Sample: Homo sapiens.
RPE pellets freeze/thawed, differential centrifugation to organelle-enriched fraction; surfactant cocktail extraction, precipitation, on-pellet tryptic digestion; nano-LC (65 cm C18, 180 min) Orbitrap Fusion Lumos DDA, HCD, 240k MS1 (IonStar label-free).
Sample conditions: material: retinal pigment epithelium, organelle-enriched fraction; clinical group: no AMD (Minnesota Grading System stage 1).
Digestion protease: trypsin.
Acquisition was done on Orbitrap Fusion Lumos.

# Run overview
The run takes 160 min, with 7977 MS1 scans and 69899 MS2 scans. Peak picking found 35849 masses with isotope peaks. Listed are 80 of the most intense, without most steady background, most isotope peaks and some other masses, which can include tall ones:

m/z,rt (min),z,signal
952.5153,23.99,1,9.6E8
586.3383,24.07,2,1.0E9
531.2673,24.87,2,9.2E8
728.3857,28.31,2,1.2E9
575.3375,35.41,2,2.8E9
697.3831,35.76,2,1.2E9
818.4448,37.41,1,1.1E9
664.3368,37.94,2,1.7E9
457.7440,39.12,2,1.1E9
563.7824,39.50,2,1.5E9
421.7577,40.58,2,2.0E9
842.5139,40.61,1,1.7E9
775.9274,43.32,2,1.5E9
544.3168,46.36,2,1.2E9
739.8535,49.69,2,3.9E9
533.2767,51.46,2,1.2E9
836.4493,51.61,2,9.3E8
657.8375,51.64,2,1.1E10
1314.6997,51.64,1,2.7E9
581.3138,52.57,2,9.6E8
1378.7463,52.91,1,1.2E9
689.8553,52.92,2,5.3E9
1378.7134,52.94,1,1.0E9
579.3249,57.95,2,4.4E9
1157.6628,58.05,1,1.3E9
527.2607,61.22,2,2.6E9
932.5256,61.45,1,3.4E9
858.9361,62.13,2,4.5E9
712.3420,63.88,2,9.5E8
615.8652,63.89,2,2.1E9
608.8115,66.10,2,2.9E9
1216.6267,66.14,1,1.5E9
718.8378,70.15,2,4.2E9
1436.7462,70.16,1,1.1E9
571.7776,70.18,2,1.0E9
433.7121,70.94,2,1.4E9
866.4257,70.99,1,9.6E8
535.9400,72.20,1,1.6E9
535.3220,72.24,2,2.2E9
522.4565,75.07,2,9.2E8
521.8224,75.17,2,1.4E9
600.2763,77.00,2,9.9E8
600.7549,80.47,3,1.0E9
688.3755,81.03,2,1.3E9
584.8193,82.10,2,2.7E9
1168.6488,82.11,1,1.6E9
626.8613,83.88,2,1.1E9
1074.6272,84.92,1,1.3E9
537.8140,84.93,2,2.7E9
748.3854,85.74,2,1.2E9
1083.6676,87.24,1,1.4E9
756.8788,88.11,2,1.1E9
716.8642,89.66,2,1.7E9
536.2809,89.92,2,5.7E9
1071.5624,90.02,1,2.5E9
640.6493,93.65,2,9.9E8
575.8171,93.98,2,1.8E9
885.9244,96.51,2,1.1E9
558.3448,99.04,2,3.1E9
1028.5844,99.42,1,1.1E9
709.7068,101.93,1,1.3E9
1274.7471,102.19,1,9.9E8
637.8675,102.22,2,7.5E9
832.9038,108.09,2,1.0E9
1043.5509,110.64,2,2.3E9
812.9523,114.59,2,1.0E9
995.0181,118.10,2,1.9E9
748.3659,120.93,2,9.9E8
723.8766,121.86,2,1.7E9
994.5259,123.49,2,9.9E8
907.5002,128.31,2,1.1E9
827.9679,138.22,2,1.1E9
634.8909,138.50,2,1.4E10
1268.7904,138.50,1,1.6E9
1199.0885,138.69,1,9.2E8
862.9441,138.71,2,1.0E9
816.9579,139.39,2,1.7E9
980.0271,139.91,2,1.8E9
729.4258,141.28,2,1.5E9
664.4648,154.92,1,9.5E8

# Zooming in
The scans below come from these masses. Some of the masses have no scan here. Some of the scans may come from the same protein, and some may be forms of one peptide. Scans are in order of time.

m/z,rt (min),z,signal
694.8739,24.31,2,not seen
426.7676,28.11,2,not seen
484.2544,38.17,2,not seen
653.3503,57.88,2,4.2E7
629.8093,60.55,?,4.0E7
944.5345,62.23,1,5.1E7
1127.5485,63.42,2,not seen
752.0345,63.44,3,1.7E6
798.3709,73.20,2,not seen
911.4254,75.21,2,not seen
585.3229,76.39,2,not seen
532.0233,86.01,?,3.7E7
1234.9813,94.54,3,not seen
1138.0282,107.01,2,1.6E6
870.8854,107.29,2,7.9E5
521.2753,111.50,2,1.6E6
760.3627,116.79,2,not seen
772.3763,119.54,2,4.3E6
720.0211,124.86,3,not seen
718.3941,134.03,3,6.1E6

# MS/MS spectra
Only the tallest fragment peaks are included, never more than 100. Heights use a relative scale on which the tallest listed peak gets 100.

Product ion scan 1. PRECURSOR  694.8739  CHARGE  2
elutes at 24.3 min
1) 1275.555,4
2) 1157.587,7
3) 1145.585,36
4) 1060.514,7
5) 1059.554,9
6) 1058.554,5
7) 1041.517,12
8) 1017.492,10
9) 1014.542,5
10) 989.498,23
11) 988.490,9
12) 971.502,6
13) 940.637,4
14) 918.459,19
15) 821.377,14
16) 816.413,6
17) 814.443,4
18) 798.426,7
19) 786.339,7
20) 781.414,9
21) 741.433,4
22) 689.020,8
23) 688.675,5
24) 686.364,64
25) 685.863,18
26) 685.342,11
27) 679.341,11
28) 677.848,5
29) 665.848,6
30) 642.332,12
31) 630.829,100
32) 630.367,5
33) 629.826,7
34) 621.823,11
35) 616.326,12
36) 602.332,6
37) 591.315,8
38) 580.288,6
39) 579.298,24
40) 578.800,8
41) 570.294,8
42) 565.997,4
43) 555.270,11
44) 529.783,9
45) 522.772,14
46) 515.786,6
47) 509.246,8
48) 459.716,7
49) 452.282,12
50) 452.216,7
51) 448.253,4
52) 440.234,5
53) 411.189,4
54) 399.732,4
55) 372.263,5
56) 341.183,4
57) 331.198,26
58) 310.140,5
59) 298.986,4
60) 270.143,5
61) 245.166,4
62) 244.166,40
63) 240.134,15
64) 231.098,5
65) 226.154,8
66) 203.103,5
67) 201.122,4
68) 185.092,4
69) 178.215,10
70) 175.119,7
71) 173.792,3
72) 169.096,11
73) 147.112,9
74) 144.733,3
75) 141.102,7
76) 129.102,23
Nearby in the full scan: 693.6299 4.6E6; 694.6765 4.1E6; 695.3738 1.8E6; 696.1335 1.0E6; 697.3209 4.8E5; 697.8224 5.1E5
Top hit: RPWDHEPVKPK
Probability: 99%
Runners-up: nothing close
Protein: Prolyl 3-hydroxylase 3 (P3H3, Q8IVL6)
Ion assignments: p-NH3²⁺ (686.36), y2 (244.17), b9 (1145.59), a8 (989.50), y1-H2O (129.10), p-H2O²⁺ (685.86), b6 (821.38), b10²⁺ (621.82), b4 (555.27), b8 (1017.49), y1 (147.11), b8²⁺ (509.25), y2-H2O (226.15), b7²⁺ (459.72), y3 (372.26), b3 (440.23), b6²⁺ (411.19)

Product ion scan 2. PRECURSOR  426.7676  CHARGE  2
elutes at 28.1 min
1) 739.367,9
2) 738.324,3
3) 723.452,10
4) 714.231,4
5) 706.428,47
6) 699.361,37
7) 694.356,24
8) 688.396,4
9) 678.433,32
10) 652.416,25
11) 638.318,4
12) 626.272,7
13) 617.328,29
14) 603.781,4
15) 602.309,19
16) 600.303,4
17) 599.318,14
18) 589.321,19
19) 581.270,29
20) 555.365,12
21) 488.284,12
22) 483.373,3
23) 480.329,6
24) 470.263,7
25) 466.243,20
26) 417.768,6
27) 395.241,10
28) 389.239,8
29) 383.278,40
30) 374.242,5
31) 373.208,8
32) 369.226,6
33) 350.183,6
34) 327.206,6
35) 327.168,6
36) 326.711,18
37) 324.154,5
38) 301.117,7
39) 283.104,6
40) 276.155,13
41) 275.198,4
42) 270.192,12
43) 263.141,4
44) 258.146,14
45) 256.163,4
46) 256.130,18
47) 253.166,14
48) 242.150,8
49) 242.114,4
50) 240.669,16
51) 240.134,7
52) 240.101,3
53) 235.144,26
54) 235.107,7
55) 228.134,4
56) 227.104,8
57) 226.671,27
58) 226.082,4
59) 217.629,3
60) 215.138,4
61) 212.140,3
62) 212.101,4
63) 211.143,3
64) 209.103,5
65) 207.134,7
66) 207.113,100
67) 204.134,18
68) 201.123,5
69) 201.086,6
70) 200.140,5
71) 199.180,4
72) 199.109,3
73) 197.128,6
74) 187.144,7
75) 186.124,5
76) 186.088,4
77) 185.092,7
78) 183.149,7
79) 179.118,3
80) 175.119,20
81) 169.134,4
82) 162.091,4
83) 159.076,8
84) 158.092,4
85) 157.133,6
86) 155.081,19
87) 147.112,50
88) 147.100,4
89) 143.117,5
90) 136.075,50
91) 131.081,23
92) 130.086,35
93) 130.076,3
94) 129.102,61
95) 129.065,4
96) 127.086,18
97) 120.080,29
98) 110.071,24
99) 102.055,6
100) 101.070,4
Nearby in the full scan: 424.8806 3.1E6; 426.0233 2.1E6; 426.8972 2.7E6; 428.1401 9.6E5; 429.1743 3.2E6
Top hit: LRLPPEK
Probability: 98%
Runners-up: nothing close
Protein: 3-ketoacyl-CoA thiolase, peroxisomal (ACAA1, P09110)
Ion assignments: y1-H2O (129.10), y1 (147.11), b6 (706.43), b3 (383.28), y1-NH3 (130.09), a6 (678.43), b4²⁺ (240.67), y2-H2O (258.15), b2-NH3 (253.17), y2 (276.16), b2 (270.19), y3 (373.21), y4 (470.26), b4 (480.33), p-H2O²⁺ (417.77), imm(E) (102.06), internal PPE (324.15)

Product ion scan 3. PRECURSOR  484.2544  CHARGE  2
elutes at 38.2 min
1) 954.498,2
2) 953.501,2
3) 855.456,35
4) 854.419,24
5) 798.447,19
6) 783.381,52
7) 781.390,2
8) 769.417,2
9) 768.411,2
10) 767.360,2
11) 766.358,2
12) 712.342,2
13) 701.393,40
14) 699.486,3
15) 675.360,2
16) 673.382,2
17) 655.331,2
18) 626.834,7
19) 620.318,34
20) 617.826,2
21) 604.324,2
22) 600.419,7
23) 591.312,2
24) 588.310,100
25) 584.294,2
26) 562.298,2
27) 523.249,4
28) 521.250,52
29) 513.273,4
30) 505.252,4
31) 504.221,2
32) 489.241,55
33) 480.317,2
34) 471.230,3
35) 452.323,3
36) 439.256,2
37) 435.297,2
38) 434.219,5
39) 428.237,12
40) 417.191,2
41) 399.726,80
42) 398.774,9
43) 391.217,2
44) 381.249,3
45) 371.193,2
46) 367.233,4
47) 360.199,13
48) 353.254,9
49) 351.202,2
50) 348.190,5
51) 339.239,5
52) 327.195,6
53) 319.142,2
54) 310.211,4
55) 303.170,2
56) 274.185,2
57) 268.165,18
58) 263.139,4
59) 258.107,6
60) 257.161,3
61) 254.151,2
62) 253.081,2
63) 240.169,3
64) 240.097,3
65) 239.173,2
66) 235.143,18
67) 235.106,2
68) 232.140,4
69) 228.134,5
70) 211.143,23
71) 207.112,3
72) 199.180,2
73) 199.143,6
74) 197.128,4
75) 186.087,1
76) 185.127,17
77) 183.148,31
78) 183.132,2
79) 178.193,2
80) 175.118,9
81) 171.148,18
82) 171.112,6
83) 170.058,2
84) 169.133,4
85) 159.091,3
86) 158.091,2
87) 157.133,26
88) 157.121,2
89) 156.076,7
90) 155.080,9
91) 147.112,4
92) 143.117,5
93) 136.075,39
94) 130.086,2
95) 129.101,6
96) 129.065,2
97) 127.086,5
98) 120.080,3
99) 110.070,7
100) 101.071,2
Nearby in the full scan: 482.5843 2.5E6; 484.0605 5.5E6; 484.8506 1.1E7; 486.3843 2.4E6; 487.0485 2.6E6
Top hit: LAYVSC[Carbamidomethyl]VR
Probability: 99%
Runners-up: nothing close
Protein: Patatin-like phospholipase domain-containing protein 6 (PNPLA6, Q8IY17)
Ion assignments: y6 (783.38), y4 (521.25), imm(Y) (136.08), y5 (620.32), a2 (157.13), y7 (854.42), b2 (185.13), y1 (175.12), b3 (348.19), y3 (434.22), y2-NH3 (257.16), y1-NH3 (158.09), y4-NH3 (504.22), y3-NH3 (417.19), y6-NH3 (766.36), y2 (274.19)

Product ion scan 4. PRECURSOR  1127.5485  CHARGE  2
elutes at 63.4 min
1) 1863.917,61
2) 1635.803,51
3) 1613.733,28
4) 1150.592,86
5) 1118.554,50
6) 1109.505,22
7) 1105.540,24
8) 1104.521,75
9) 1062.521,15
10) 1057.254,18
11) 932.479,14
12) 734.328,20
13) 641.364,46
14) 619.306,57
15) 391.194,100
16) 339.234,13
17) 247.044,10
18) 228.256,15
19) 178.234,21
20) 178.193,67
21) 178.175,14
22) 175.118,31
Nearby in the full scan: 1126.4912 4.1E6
Top hit: IRELEGHISDLQEDLDSER
Probability: 90%
Runners-up: nothing close
Protein: Myosin-11 (MYH11, P35749)
Ion assignments: y3 (391.19), b10 (1150.59), y9 (1104.52), b16 (1863.92), y5 (619.31), b14 (1635.80), p-H2O²⁺ (1118.55), b5 (641.36), y1 (175.12), y14 (1613.73), y6 (734.33)

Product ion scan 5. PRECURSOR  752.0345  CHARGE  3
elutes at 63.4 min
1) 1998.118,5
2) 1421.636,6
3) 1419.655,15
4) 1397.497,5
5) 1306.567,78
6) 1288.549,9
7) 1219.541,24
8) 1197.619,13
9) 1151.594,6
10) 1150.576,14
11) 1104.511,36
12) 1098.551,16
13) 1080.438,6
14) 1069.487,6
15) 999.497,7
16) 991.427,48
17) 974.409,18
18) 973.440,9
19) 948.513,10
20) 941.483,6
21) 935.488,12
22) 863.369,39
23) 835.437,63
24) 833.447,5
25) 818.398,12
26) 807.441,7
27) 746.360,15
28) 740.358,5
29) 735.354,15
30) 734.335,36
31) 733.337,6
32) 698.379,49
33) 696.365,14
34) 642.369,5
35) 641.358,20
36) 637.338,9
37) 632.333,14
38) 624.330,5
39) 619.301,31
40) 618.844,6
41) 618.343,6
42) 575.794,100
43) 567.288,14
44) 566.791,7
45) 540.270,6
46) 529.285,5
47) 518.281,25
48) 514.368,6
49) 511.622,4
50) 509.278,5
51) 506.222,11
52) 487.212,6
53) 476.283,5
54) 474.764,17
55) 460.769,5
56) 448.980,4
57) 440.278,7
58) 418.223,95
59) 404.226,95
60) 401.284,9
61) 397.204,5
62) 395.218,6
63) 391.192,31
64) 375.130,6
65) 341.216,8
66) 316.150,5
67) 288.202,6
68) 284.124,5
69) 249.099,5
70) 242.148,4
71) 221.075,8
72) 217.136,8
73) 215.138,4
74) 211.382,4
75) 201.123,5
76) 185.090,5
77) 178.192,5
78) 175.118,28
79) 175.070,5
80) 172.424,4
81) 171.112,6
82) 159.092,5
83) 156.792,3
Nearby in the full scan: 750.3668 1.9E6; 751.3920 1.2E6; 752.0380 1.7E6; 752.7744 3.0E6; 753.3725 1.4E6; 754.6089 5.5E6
Same neutral mass as scan 4, at another charge and at about the same time. Shared peaks include that scan's b5, b10, y1, y3, y5, y6 and y9.
Top hit: IRELEGHISDLQEDLDSER
Probability: 99%
Runners-up: nothing close
Protein: Myosin-11 (MYH11, P35749)
Ion assignments: b10²⁺ (575.79), b7²⁺ (418.22), y11 (1306.57), b7 (835.44), b6 (698.38), y8 (991.43), y7 (863.37), y6 (734.34), y9 (1104.51), y3 (391.19), y5 (619.30), y1 (175.12), b9²⁺ (518.28), y10 (1219.54), b5 (641.36), y8-NH3 (974.41), b8²⁺ (474.76), p-NH3³⁺ (746.36), y12 (1419.66), b12²⁺ (696.37), b10 (1150.58), b11²⁺ (632.33), b14²⁺ (818.40), y4 (506.22), b8 (948.51), y11-H2O (1288.55), b10-H2O²⁺ (566.79), a7 (807.44), y8-H2O²⁺ (487.21), internal IS (201.12), b9-H2O²⁺ (509.28), internal ISD (316.15), b5-NH3 (624.33), internal LQ (242.15)

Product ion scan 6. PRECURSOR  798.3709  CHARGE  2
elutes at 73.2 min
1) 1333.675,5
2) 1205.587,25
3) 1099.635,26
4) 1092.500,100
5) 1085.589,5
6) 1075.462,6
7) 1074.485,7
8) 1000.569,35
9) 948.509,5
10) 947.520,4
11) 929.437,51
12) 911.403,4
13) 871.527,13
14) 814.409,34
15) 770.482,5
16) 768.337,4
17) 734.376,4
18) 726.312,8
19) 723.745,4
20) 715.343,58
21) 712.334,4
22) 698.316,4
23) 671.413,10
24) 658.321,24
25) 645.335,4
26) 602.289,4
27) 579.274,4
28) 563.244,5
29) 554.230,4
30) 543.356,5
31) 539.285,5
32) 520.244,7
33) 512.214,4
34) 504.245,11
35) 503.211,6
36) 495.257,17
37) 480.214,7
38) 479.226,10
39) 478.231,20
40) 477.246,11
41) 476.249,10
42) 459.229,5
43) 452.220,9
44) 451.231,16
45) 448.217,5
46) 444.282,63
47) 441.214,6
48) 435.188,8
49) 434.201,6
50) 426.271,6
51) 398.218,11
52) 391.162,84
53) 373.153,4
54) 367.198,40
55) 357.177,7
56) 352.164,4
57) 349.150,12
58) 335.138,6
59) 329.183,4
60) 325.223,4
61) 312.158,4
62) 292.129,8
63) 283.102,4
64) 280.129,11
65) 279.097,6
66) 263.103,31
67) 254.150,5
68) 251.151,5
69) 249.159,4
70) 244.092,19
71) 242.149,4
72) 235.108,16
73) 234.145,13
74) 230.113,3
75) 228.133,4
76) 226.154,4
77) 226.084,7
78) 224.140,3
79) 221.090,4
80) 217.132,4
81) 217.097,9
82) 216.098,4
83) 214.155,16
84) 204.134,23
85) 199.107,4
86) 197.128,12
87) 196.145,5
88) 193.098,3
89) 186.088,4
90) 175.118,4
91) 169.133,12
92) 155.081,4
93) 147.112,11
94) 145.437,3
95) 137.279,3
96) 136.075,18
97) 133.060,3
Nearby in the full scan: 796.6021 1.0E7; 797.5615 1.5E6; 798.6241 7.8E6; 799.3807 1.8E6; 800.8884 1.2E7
Top hit: FDQIYDVGYQYGK
Probability: 99%
Runners-up: nothing close
Protein: Patatin-like phospholipase domain-containing protein 6 (PNPLA6, Q8IY17)
Ion assignments: y9 (1092.50), b3 (391.16), y6 (715.34), y8 (929.44), y3 (367.20), y7 (814.41), b2 (263.10), y10 (1205.59), y5 (658.32), y2 (204.13), y4-NH3 (478.23), internal DQ (244.09), imm(Y) (136.08), y4 (495.26), a2 (235.11), internal QI-CO (214.16), internal GYQ (349.15), y4-H2O (477.25), b4 (504.25), y1 (147.11), a4 (476.25), internal YQ (292.13), internal YDVG (435.19), internal DQI (357.18), y9-H2O (1074.49), internal DQIY (520.24), internal YD (279.10), internal VGYQ (448.22), internal DQ-CO (216.10), b3-H2O (373.15), internal GYQY (512.21), y6-NH3 (698.32), internal QI (242.15), internal GY (221.09), internal GY-CO (193.10)

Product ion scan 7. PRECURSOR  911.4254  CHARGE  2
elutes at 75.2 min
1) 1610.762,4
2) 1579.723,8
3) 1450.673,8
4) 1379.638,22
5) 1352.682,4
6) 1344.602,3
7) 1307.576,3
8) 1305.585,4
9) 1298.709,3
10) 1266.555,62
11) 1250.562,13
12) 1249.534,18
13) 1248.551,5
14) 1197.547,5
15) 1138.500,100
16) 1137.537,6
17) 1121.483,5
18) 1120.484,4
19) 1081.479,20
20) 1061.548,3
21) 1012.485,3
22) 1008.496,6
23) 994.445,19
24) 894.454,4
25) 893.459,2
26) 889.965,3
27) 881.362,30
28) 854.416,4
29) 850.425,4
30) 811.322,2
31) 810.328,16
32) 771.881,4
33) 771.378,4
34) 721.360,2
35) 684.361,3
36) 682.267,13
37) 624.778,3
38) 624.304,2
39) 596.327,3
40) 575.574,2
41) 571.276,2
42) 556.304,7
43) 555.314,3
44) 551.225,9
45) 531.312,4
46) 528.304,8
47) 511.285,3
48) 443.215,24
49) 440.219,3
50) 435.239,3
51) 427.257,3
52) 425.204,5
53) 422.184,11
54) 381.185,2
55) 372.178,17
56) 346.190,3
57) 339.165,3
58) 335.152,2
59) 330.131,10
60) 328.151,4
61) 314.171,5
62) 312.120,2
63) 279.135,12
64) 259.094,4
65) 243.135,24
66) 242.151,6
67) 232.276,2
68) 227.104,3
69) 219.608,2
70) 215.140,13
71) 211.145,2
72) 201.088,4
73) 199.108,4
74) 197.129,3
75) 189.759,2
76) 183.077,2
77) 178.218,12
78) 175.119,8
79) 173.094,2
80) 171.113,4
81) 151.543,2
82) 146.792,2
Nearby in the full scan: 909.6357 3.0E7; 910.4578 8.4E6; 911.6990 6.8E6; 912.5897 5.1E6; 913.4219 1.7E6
Top hit: LEEALQGSLAQMESC[Carbamidomethyl]R
Probability: 99%
Runners-up: nothing close
Protein: Prolyl 3-hydroxylase 3 (P3H3, Q8IVL6)
Ion assignments: y10 (1138.50), y11 (1266.56), y7 (881.36), b2 (243.14), b4 (443.22), y12 (1379.64), y9 (1081.48), y8 (994.45), y11-NH3 (1249.53), b3 (372.18), y6 (810.33), a2 (215.14), y5 (682.27), y3 (422.18), internal EEA (330.13), y4 (551.23), y13 (1450.67), a5 (528.30), y1 (175.12), y14 (1579.72), b5 (556.30), internal LQ (242.15), y11-H2O (1248.55), b4-H2O (425.20), y10-NH3 (1121.48), internal EAL (314.17), internal EE (259.09), internal EA (201.09), y10-H2O (1120.48), y11-H2O²⁺ (624.78), b6 (684.36), internal EEA-H2O (312.12), y2 (335.15), internal EA-H2O (183.08), internal EA-CO (173.09)

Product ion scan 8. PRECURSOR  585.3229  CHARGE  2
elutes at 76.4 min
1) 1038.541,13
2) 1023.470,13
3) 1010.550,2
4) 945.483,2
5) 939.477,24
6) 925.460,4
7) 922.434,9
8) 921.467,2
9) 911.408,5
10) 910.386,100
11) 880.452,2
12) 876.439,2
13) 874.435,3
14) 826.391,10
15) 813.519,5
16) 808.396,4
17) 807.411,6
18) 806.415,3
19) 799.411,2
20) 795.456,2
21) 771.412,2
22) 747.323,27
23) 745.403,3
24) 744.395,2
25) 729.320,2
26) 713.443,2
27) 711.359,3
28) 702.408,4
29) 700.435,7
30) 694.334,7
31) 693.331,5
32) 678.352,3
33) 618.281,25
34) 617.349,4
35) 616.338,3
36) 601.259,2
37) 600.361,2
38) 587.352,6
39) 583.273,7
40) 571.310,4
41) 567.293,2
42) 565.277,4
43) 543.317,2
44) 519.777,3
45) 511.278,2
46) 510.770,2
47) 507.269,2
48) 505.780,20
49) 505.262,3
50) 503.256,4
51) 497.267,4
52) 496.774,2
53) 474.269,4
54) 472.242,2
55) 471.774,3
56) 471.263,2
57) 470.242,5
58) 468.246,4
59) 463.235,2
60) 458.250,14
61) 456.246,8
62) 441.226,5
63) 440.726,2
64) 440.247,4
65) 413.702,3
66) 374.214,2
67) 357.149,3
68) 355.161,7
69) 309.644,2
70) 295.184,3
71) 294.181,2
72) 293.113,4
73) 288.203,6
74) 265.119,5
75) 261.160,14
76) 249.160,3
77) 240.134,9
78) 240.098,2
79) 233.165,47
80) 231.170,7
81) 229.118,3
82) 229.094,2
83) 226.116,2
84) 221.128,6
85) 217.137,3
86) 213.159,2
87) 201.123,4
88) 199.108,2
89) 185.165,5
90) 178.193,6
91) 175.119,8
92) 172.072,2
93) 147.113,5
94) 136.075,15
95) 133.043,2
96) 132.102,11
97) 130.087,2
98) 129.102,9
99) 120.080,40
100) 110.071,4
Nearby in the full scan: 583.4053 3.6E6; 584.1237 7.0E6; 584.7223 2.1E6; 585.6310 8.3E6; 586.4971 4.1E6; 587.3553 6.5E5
Top hit: [Gln->pyro-Glu]-QKDIDKDLVI
Probability: 99%
Runners-up: nothing close
Protein: SPARC (SPARC, P09486)
Ion assignments: b8 (939.48), b9 (1038.54), y1 (132.10), b7 (826.39), b2 (240.13), b3 (355.16), y2 (231.17), b5 (583.27), b6-NH3 (694.33), b8²⁺ (470.24), a4 (440.25), b4 (468.25), y6 (702.41), b6 (711.36), b9²⁺ (519.78), b7²⁺ (413.70), b8-H2O (921.47), a9 (1010.55), y2-H2O (213.16), b9-H2O²⁺ (510.77)
Looks chimeric with: NGGQILIADLR, charge 2, m/z 585.33; its peaks: b2 (172.07), y1 (175.12), b3 (229.09), y2 (288.20), b4 (357.15), y4 (474.27), y5 (587.35), y6 (700.44), y7 (813.52)

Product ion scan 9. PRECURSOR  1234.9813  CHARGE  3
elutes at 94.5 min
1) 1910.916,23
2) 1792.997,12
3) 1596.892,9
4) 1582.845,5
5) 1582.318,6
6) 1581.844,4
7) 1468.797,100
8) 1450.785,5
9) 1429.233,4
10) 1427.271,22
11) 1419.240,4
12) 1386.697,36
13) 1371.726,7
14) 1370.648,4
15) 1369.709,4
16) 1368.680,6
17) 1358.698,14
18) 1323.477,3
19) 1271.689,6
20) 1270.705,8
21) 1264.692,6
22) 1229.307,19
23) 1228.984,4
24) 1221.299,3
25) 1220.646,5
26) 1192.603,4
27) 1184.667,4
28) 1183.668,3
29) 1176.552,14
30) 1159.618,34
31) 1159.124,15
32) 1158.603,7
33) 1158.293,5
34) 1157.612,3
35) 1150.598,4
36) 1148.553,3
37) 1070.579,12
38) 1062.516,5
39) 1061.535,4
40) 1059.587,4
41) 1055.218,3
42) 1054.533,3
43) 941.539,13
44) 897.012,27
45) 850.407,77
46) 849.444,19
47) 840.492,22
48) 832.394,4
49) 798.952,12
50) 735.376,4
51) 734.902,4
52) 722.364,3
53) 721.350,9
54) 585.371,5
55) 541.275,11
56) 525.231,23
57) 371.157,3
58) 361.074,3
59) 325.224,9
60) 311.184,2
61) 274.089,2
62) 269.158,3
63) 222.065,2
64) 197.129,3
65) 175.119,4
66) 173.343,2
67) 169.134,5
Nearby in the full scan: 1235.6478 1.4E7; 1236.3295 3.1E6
Top hit: ETPGRPPDPTGAPLPGPTGDPVKPTSLETPSAPLLSR
Probability: 90%
Runners-up: nothing close
Protein: Patatin-like phospholipase domain-containing protein 6 (PNPLA6, Q8IY17)
Ion assignments: y14 (1468.80), b8 (850.41), b14 (1386.70), y23²⁺ M+1 (1159.62), y17²⁺ (897.01), b20 (1910.92), internal PGPTGD (525.23), y29²⁺ (1427.27), y8 (840.49), p-NH3³⁺ (1229.31), y23²⁺ (1159.12), a14 (1358.70), b12 (1176.55), y9 (941.54), y15²⁺ (798.95), y10 (1070.58), y17 (1793.00), b5 (541.28), internal PVK (325.22), y15 (1596.89), y12 (1270.71), y13 (1371.73), b14-H2O (1368.68), y5 (585.37), internal PV-CO (169.13), y14-H2O (1450.79), y14²⁺ (734.90), b8-H2O (832.39), y23-NH3²⁺ (1150.60), y1 (175.12), b7 (735.38), p-H2O³⁺ (1228.98), y32²⁺ (1581.84), y11 M+1 (1184.67), internal DPTG (371.16), internal PV (197.13), y11 (1183.67), internal PGR (311.18)

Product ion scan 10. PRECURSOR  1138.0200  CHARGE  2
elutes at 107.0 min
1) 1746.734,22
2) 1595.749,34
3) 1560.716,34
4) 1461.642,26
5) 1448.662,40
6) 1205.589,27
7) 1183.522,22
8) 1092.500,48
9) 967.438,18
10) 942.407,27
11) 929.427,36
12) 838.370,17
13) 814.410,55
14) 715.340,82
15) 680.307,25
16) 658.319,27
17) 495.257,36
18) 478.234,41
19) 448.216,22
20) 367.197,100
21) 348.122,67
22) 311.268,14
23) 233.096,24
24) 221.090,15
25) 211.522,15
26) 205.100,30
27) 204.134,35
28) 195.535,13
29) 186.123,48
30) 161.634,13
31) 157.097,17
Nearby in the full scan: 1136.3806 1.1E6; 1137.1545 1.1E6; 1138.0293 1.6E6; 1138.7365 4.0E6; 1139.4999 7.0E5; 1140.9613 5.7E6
Relative to scan 6, the neutral mass is about 679.30 Da heavier. Shared peaks include scan 6's y3, y4, y5, y6, y7, y8, y9 and y10. Shifted by that mass: that scan's b2 to 942.41 (b8 here).
Top hit: TMDFGKFDQIYDVGYQYGK
Probability: 99%
Runners-up: nothing close
Protein: Patatin-like phospholipase domain-containing protein 6 (PNPLA6, Q8IY17)
Ion assignments: y3 (367.20), y6 (715.34), b3 (348.12), y7 (814.41), y9 (1092.50), y2-H2O (186.12), y4-NH3 (478.23), y12 (1448.66), y8 (929.43), y4 (495.26), y2 (204.13), y13 (1595.75), b13 (1560.72), a2 (205.10), y5 (658.32), b8 (942.41), y10 (1205.59), b12 (1461.64), b6 (680.31), b2 (233.10), internal DFGK (448.22), internal VG (157.10), internal GY (221.09)

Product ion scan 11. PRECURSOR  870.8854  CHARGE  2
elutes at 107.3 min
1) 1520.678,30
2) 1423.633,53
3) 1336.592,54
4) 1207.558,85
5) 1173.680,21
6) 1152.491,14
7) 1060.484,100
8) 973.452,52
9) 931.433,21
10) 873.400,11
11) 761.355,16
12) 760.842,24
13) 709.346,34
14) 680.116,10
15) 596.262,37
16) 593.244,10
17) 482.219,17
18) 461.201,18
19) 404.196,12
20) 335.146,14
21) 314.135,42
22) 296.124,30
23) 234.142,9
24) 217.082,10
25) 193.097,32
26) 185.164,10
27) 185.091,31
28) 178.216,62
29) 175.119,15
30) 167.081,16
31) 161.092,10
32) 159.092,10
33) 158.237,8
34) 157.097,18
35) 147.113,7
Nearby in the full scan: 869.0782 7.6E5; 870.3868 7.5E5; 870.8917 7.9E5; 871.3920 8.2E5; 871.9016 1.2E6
Top hit: GYPSEFSTYLNFC[Carbamidomethyl]R
Probability: 99%
Runners-up: nothing close
Protein: Casein kinase I isoform epsilon (CSNK1E, P49674)
Ion assignments: y8 (1060.48), y9 (1207.56), y10 (1336.59), y11 (1423.63), y7 (973.45), internal PSE (314.14), y4 (596.26), y5 (709.35), a2 (193.10), internal PS (185.09), internal PSE-H2O (296.12), y12 (1520.68), y12²⁺ (760.84), internal PSEF (461.20), internal PS-CO (157.10), y3 (482.22), internal PS-H2O (167.08), y1 (175.12), y2 (335.15), internal SE (217.08)

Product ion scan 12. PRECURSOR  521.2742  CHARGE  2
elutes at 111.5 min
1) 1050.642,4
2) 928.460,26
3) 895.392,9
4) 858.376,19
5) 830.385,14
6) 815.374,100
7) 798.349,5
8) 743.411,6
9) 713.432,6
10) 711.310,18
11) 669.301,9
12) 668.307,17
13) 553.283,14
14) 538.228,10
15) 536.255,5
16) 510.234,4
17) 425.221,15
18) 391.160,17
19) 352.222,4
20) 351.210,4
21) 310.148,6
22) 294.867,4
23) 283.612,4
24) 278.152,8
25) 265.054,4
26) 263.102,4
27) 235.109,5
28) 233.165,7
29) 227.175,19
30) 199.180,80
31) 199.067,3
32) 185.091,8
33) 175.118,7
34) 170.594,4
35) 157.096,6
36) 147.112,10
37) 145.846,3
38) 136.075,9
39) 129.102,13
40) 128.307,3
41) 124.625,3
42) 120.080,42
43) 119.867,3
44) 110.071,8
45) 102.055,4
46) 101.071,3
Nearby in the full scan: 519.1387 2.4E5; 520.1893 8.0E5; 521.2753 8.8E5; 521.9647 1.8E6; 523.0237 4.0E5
Top hit: LLFDQFMK
Probability: 99%
Runners-up: nothing close
Protein: Acyl-coenzyme A thioesterase THEM4 (THEM4, Q5T1C6)
Ion assignments: y6 (815.37), a2 (199.18), imm(F) (120.08), y7 (928.46), b2 (227.18), y5 (668.31), internal FDQ (391.16), y3 (425.22), y4 (553.28), y1-H2O (129.10), internal FDQF (538.23), y1 (147.11), y2 (278.15), internal FD-CO (235.11), y4-NH3 (536.26), y6-NH3 (798.35), internal FD (263.10), imm(Q) (101.07)

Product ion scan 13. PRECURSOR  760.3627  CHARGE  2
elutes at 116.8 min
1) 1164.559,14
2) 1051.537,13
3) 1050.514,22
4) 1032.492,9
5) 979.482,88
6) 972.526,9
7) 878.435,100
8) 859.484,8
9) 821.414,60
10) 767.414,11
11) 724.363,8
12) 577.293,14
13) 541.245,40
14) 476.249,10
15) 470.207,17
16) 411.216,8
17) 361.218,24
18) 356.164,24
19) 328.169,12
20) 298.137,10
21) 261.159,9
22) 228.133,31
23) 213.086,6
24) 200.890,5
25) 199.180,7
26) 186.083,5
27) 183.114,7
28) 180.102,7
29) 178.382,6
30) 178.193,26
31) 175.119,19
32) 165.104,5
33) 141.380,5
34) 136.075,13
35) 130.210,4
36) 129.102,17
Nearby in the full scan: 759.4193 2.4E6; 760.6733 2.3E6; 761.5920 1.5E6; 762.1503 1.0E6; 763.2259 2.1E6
Top hit: C[Pyro-carbamidomethyl]VINATGPFTDSVR
Probability: 70%
Runners-up: nothing close
Protein: Glycerol-3-phosphate dehydrogenase, mitochondrial (GPD2, P43304), if the peptide is right
Ion assignments: y8 (878.44), y9 (979.48), y7 (821.41), b5 (541.25), internal IN (228.13), b3 (356.16), y3 (361.22), y10 (1050.51), y1 (175.12), b4 (470.21), y5 (577.29), y11 (1164.56), a3 (328.17), y4 (476.25), y6 (724.36), y7²⁺ (411.22)

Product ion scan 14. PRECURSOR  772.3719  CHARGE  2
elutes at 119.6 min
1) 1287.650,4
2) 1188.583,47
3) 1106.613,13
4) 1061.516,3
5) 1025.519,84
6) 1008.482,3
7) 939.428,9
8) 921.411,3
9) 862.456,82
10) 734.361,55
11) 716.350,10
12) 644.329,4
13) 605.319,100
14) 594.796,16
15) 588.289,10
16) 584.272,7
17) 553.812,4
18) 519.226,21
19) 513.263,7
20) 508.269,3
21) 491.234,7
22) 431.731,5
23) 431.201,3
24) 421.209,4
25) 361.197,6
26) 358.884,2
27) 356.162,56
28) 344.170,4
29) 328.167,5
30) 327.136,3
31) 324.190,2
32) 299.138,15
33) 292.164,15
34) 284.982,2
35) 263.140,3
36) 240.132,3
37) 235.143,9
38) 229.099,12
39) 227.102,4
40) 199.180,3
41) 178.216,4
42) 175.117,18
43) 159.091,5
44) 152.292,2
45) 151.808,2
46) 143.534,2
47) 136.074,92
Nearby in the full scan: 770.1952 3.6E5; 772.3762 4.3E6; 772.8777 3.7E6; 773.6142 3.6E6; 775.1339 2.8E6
Top hit: C[Pyro-carbamidomethyl]IVYYKEPFWR
Probability: 75%
Runners-up: nothing close
Protein: Amine oxidase [flavin-containing] B (MAOB, P27338), if the peptide is right
Ion assignments: y4 (605.32), imm(Y) (136.07), y7 (1025.52), y6 (862.46), b3 (356.16), y5 (734.36), y8 (1188.58), b4 (519.23), y1 (175.12), y8²⁺ (594.80), internal YY-CO (299.14), internal YK (292.16), a2 (229.10), y4-NH3 (588.29), y5-H2O (716.35), internal VY-CO (235.14), b7 (939.43), y7²⁺ (513.26), y3-NH3 (491.23), internal YYKE (584.27), y2 (361.20), a3 (328.17), y6²⁺ (431.73), imm(W) (159.09), internal YKE (421.21), internal EP (227.10), y2-NH3 (344.17), y9²⁺ (644.33), y9 (1287.65), internal VY (263.14), internal YY (327.14), y3 (508.27), b7-H2O (921.41)

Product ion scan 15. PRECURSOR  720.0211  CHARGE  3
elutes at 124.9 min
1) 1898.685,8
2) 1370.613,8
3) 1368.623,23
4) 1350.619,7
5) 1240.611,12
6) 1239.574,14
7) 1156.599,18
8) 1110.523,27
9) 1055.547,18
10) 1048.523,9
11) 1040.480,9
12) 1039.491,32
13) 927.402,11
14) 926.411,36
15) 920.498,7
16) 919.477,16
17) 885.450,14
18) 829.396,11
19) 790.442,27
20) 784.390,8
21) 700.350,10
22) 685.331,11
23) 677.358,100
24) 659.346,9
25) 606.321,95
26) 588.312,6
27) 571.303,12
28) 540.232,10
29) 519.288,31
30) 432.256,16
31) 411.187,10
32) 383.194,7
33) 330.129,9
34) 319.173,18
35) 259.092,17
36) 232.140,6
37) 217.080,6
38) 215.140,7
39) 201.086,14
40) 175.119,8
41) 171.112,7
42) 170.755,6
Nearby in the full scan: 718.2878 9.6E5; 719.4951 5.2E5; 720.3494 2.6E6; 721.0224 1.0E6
Top hit: [Gln->pyro-Glu]-QADLEKEELAEELASSLSGR
Probability: 99%
Runners-up: nothing close
Protein: Myosin-11 (MYH11, P35749)
Ion assignments: y7 (677.36), y6 (606.32), b8 (926.41), b9 (1039.49), y5 (519.29), y8 (790.44), b10 (1110.52), b12 (1368.62), y3 (319.17), internal EE (259.09), y9 (919.48), y4 (432.26), internal AE (201.09), b11 (1239.57), b4 (411.19), b5 (540.23), y10 (1048.52), y7-H2O (659.35), internal AEE (330.13), y1 (175.12), a4 (383.19), y6-H2O (588.31), y2 (232.14)
Looks chimeric with: VALTGLTVAEYFR, charge 2, m/z 720.40; its peaks: b2 (171.11), y5 (685.33), y7 (885.45), y9 (1055.55), y10 (1156.60)

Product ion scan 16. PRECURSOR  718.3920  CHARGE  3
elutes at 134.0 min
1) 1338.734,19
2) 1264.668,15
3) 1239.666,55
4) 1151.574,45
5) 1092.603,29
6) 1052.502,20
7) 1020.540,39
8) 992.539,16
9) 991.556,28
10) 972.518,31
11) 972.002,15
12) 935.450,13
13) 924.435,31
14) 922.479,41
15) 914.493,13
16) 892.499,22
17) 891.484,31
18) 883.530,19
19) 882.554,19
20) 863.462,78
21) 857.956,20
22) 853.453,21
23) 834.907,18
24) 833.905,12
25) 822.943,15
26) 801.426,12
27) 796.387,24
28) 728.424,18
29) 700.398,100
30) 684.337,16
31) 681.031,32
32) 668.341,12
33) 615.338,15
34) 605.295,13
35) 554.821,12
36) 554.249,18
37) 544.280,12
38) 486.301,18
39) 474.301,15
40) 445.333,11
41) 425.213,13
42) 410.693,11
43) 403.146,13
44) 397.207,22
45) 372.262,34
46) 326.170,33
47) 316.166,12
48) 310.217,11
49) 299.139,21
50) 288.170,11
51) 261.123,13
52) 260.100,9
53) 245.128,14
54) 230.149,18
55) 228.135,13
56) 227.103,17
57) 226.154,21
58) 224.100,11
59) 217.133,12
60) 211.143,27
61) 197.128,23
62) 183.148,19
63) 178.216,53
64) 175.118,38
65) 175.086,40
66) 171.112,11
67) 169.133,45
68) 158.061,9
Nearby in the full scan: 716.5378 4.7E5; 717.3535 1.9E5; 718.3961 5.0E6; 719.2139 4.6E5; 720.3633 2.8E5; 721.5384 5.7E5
Top hit: LPVEAFSAVFTKYPESLVR
Probability: 99%
Runners-up: nothing close
Protein: Patatin-like phospholipase domain-containing protein 6 (PNPLA6, Q8IY17)
Ion assignments: y6 (700.40), y7 (863.46), y10 (1239.67), y16²⁺ (922.48), y18²⁺ (1020.54), y1 (175.12), internal PVE (326.17), y9 (1092.60), y8 (991.56), b2 (211.14), internal PVEA (397.21), y15²⁺ (857.96), y11 (1338.73), a2 (183.15), y17²⁺ (972.00), y4 (474.30), b9 (914.49)
Looks chimeric with: GIIWGEDTLM[Oxidation]EYLENPKK, charge 3, m/z 718.02; its peaks: b2 (171.11), y3 (372.26), y4 (486.30), y6 (728.42), y7 (891.48)

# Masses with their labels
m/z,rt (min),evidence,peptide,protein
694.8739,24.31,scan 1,RPWDHEPVKPK,P3H3
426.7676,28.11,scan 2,LRLPPEK,ACAA1
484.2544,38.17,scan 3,LAYVSC[Carbamidomethyl]VR,PNPLA6
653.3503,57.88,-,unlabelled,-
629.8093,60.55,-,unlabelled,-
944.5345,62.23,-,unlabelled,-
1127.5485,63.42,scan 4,IRELEGHISDLQEDLDSER,MYH11
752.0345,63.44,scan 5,IRELEGHISDLQEDLDSER,MYH11
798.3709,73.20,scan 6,FDQIYDVGYQYGK,PNPLA6
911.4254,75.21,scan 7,LEEALQGSLAQMESC[Carbamidomethyl]R,P3H3
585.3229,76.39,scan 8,[Gln->pyro-Glu]-QKDIDKDLVI,SPARC
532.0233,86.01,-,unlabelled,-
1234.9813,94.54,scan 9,ETPGRPPDPTGAPLPGPTGDPVKPTSLETPSAPLLSR,PNPLA6
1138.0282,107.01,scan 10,TMDFGKFDQIYDVGYQYGK,PNPLA6
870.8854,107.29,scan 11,GYPSEFSTYLNFC[Carbamidomethyl]R,CSNK1E
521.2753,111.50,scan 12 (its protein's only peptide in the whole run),LLFDQFMK,THEM4 (rests on one peptide)
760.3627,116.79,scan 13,C[Pyro-carbamidomethyl]VINATGPFTDSVR (uncertain),"GPD2, if the peptide is right"
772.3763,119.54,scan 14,C[Pyro-carbamidomethyl]IVYYKEPFWR (uncertain),"MAOB, if the peptide is right"
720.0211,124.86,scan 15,[Gln->pyro-Glu]-QADLEKEELAEELASSLSGR,MYH11
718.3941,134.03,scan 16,LPVEAFSAVFTKYPESLVR,PNPLA6

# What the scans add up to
- Scans 1 and 7: 2 peptides of Prolyl 3-hydroxylase 3 (P3H3, Q8IVL6). These scans cover residues 239-254 and 428-438 of its 736 residues.
- Scans 3, 6, 9, 10 and 16: 5 peptides of Patatin-like phospholipase domain-containing protein 6 (PNPLA6, Q8IY17). These scans cover residues 296-314, 381-417, 1203-1210 and 1233-1251 of its 1375 residues.
- Scans 4, 5 and 15: 2 peptides of Myosin-11 (MYH11, P35749). These scans cover residues 1113-1131 and 1705-1724 of its 1972 residues.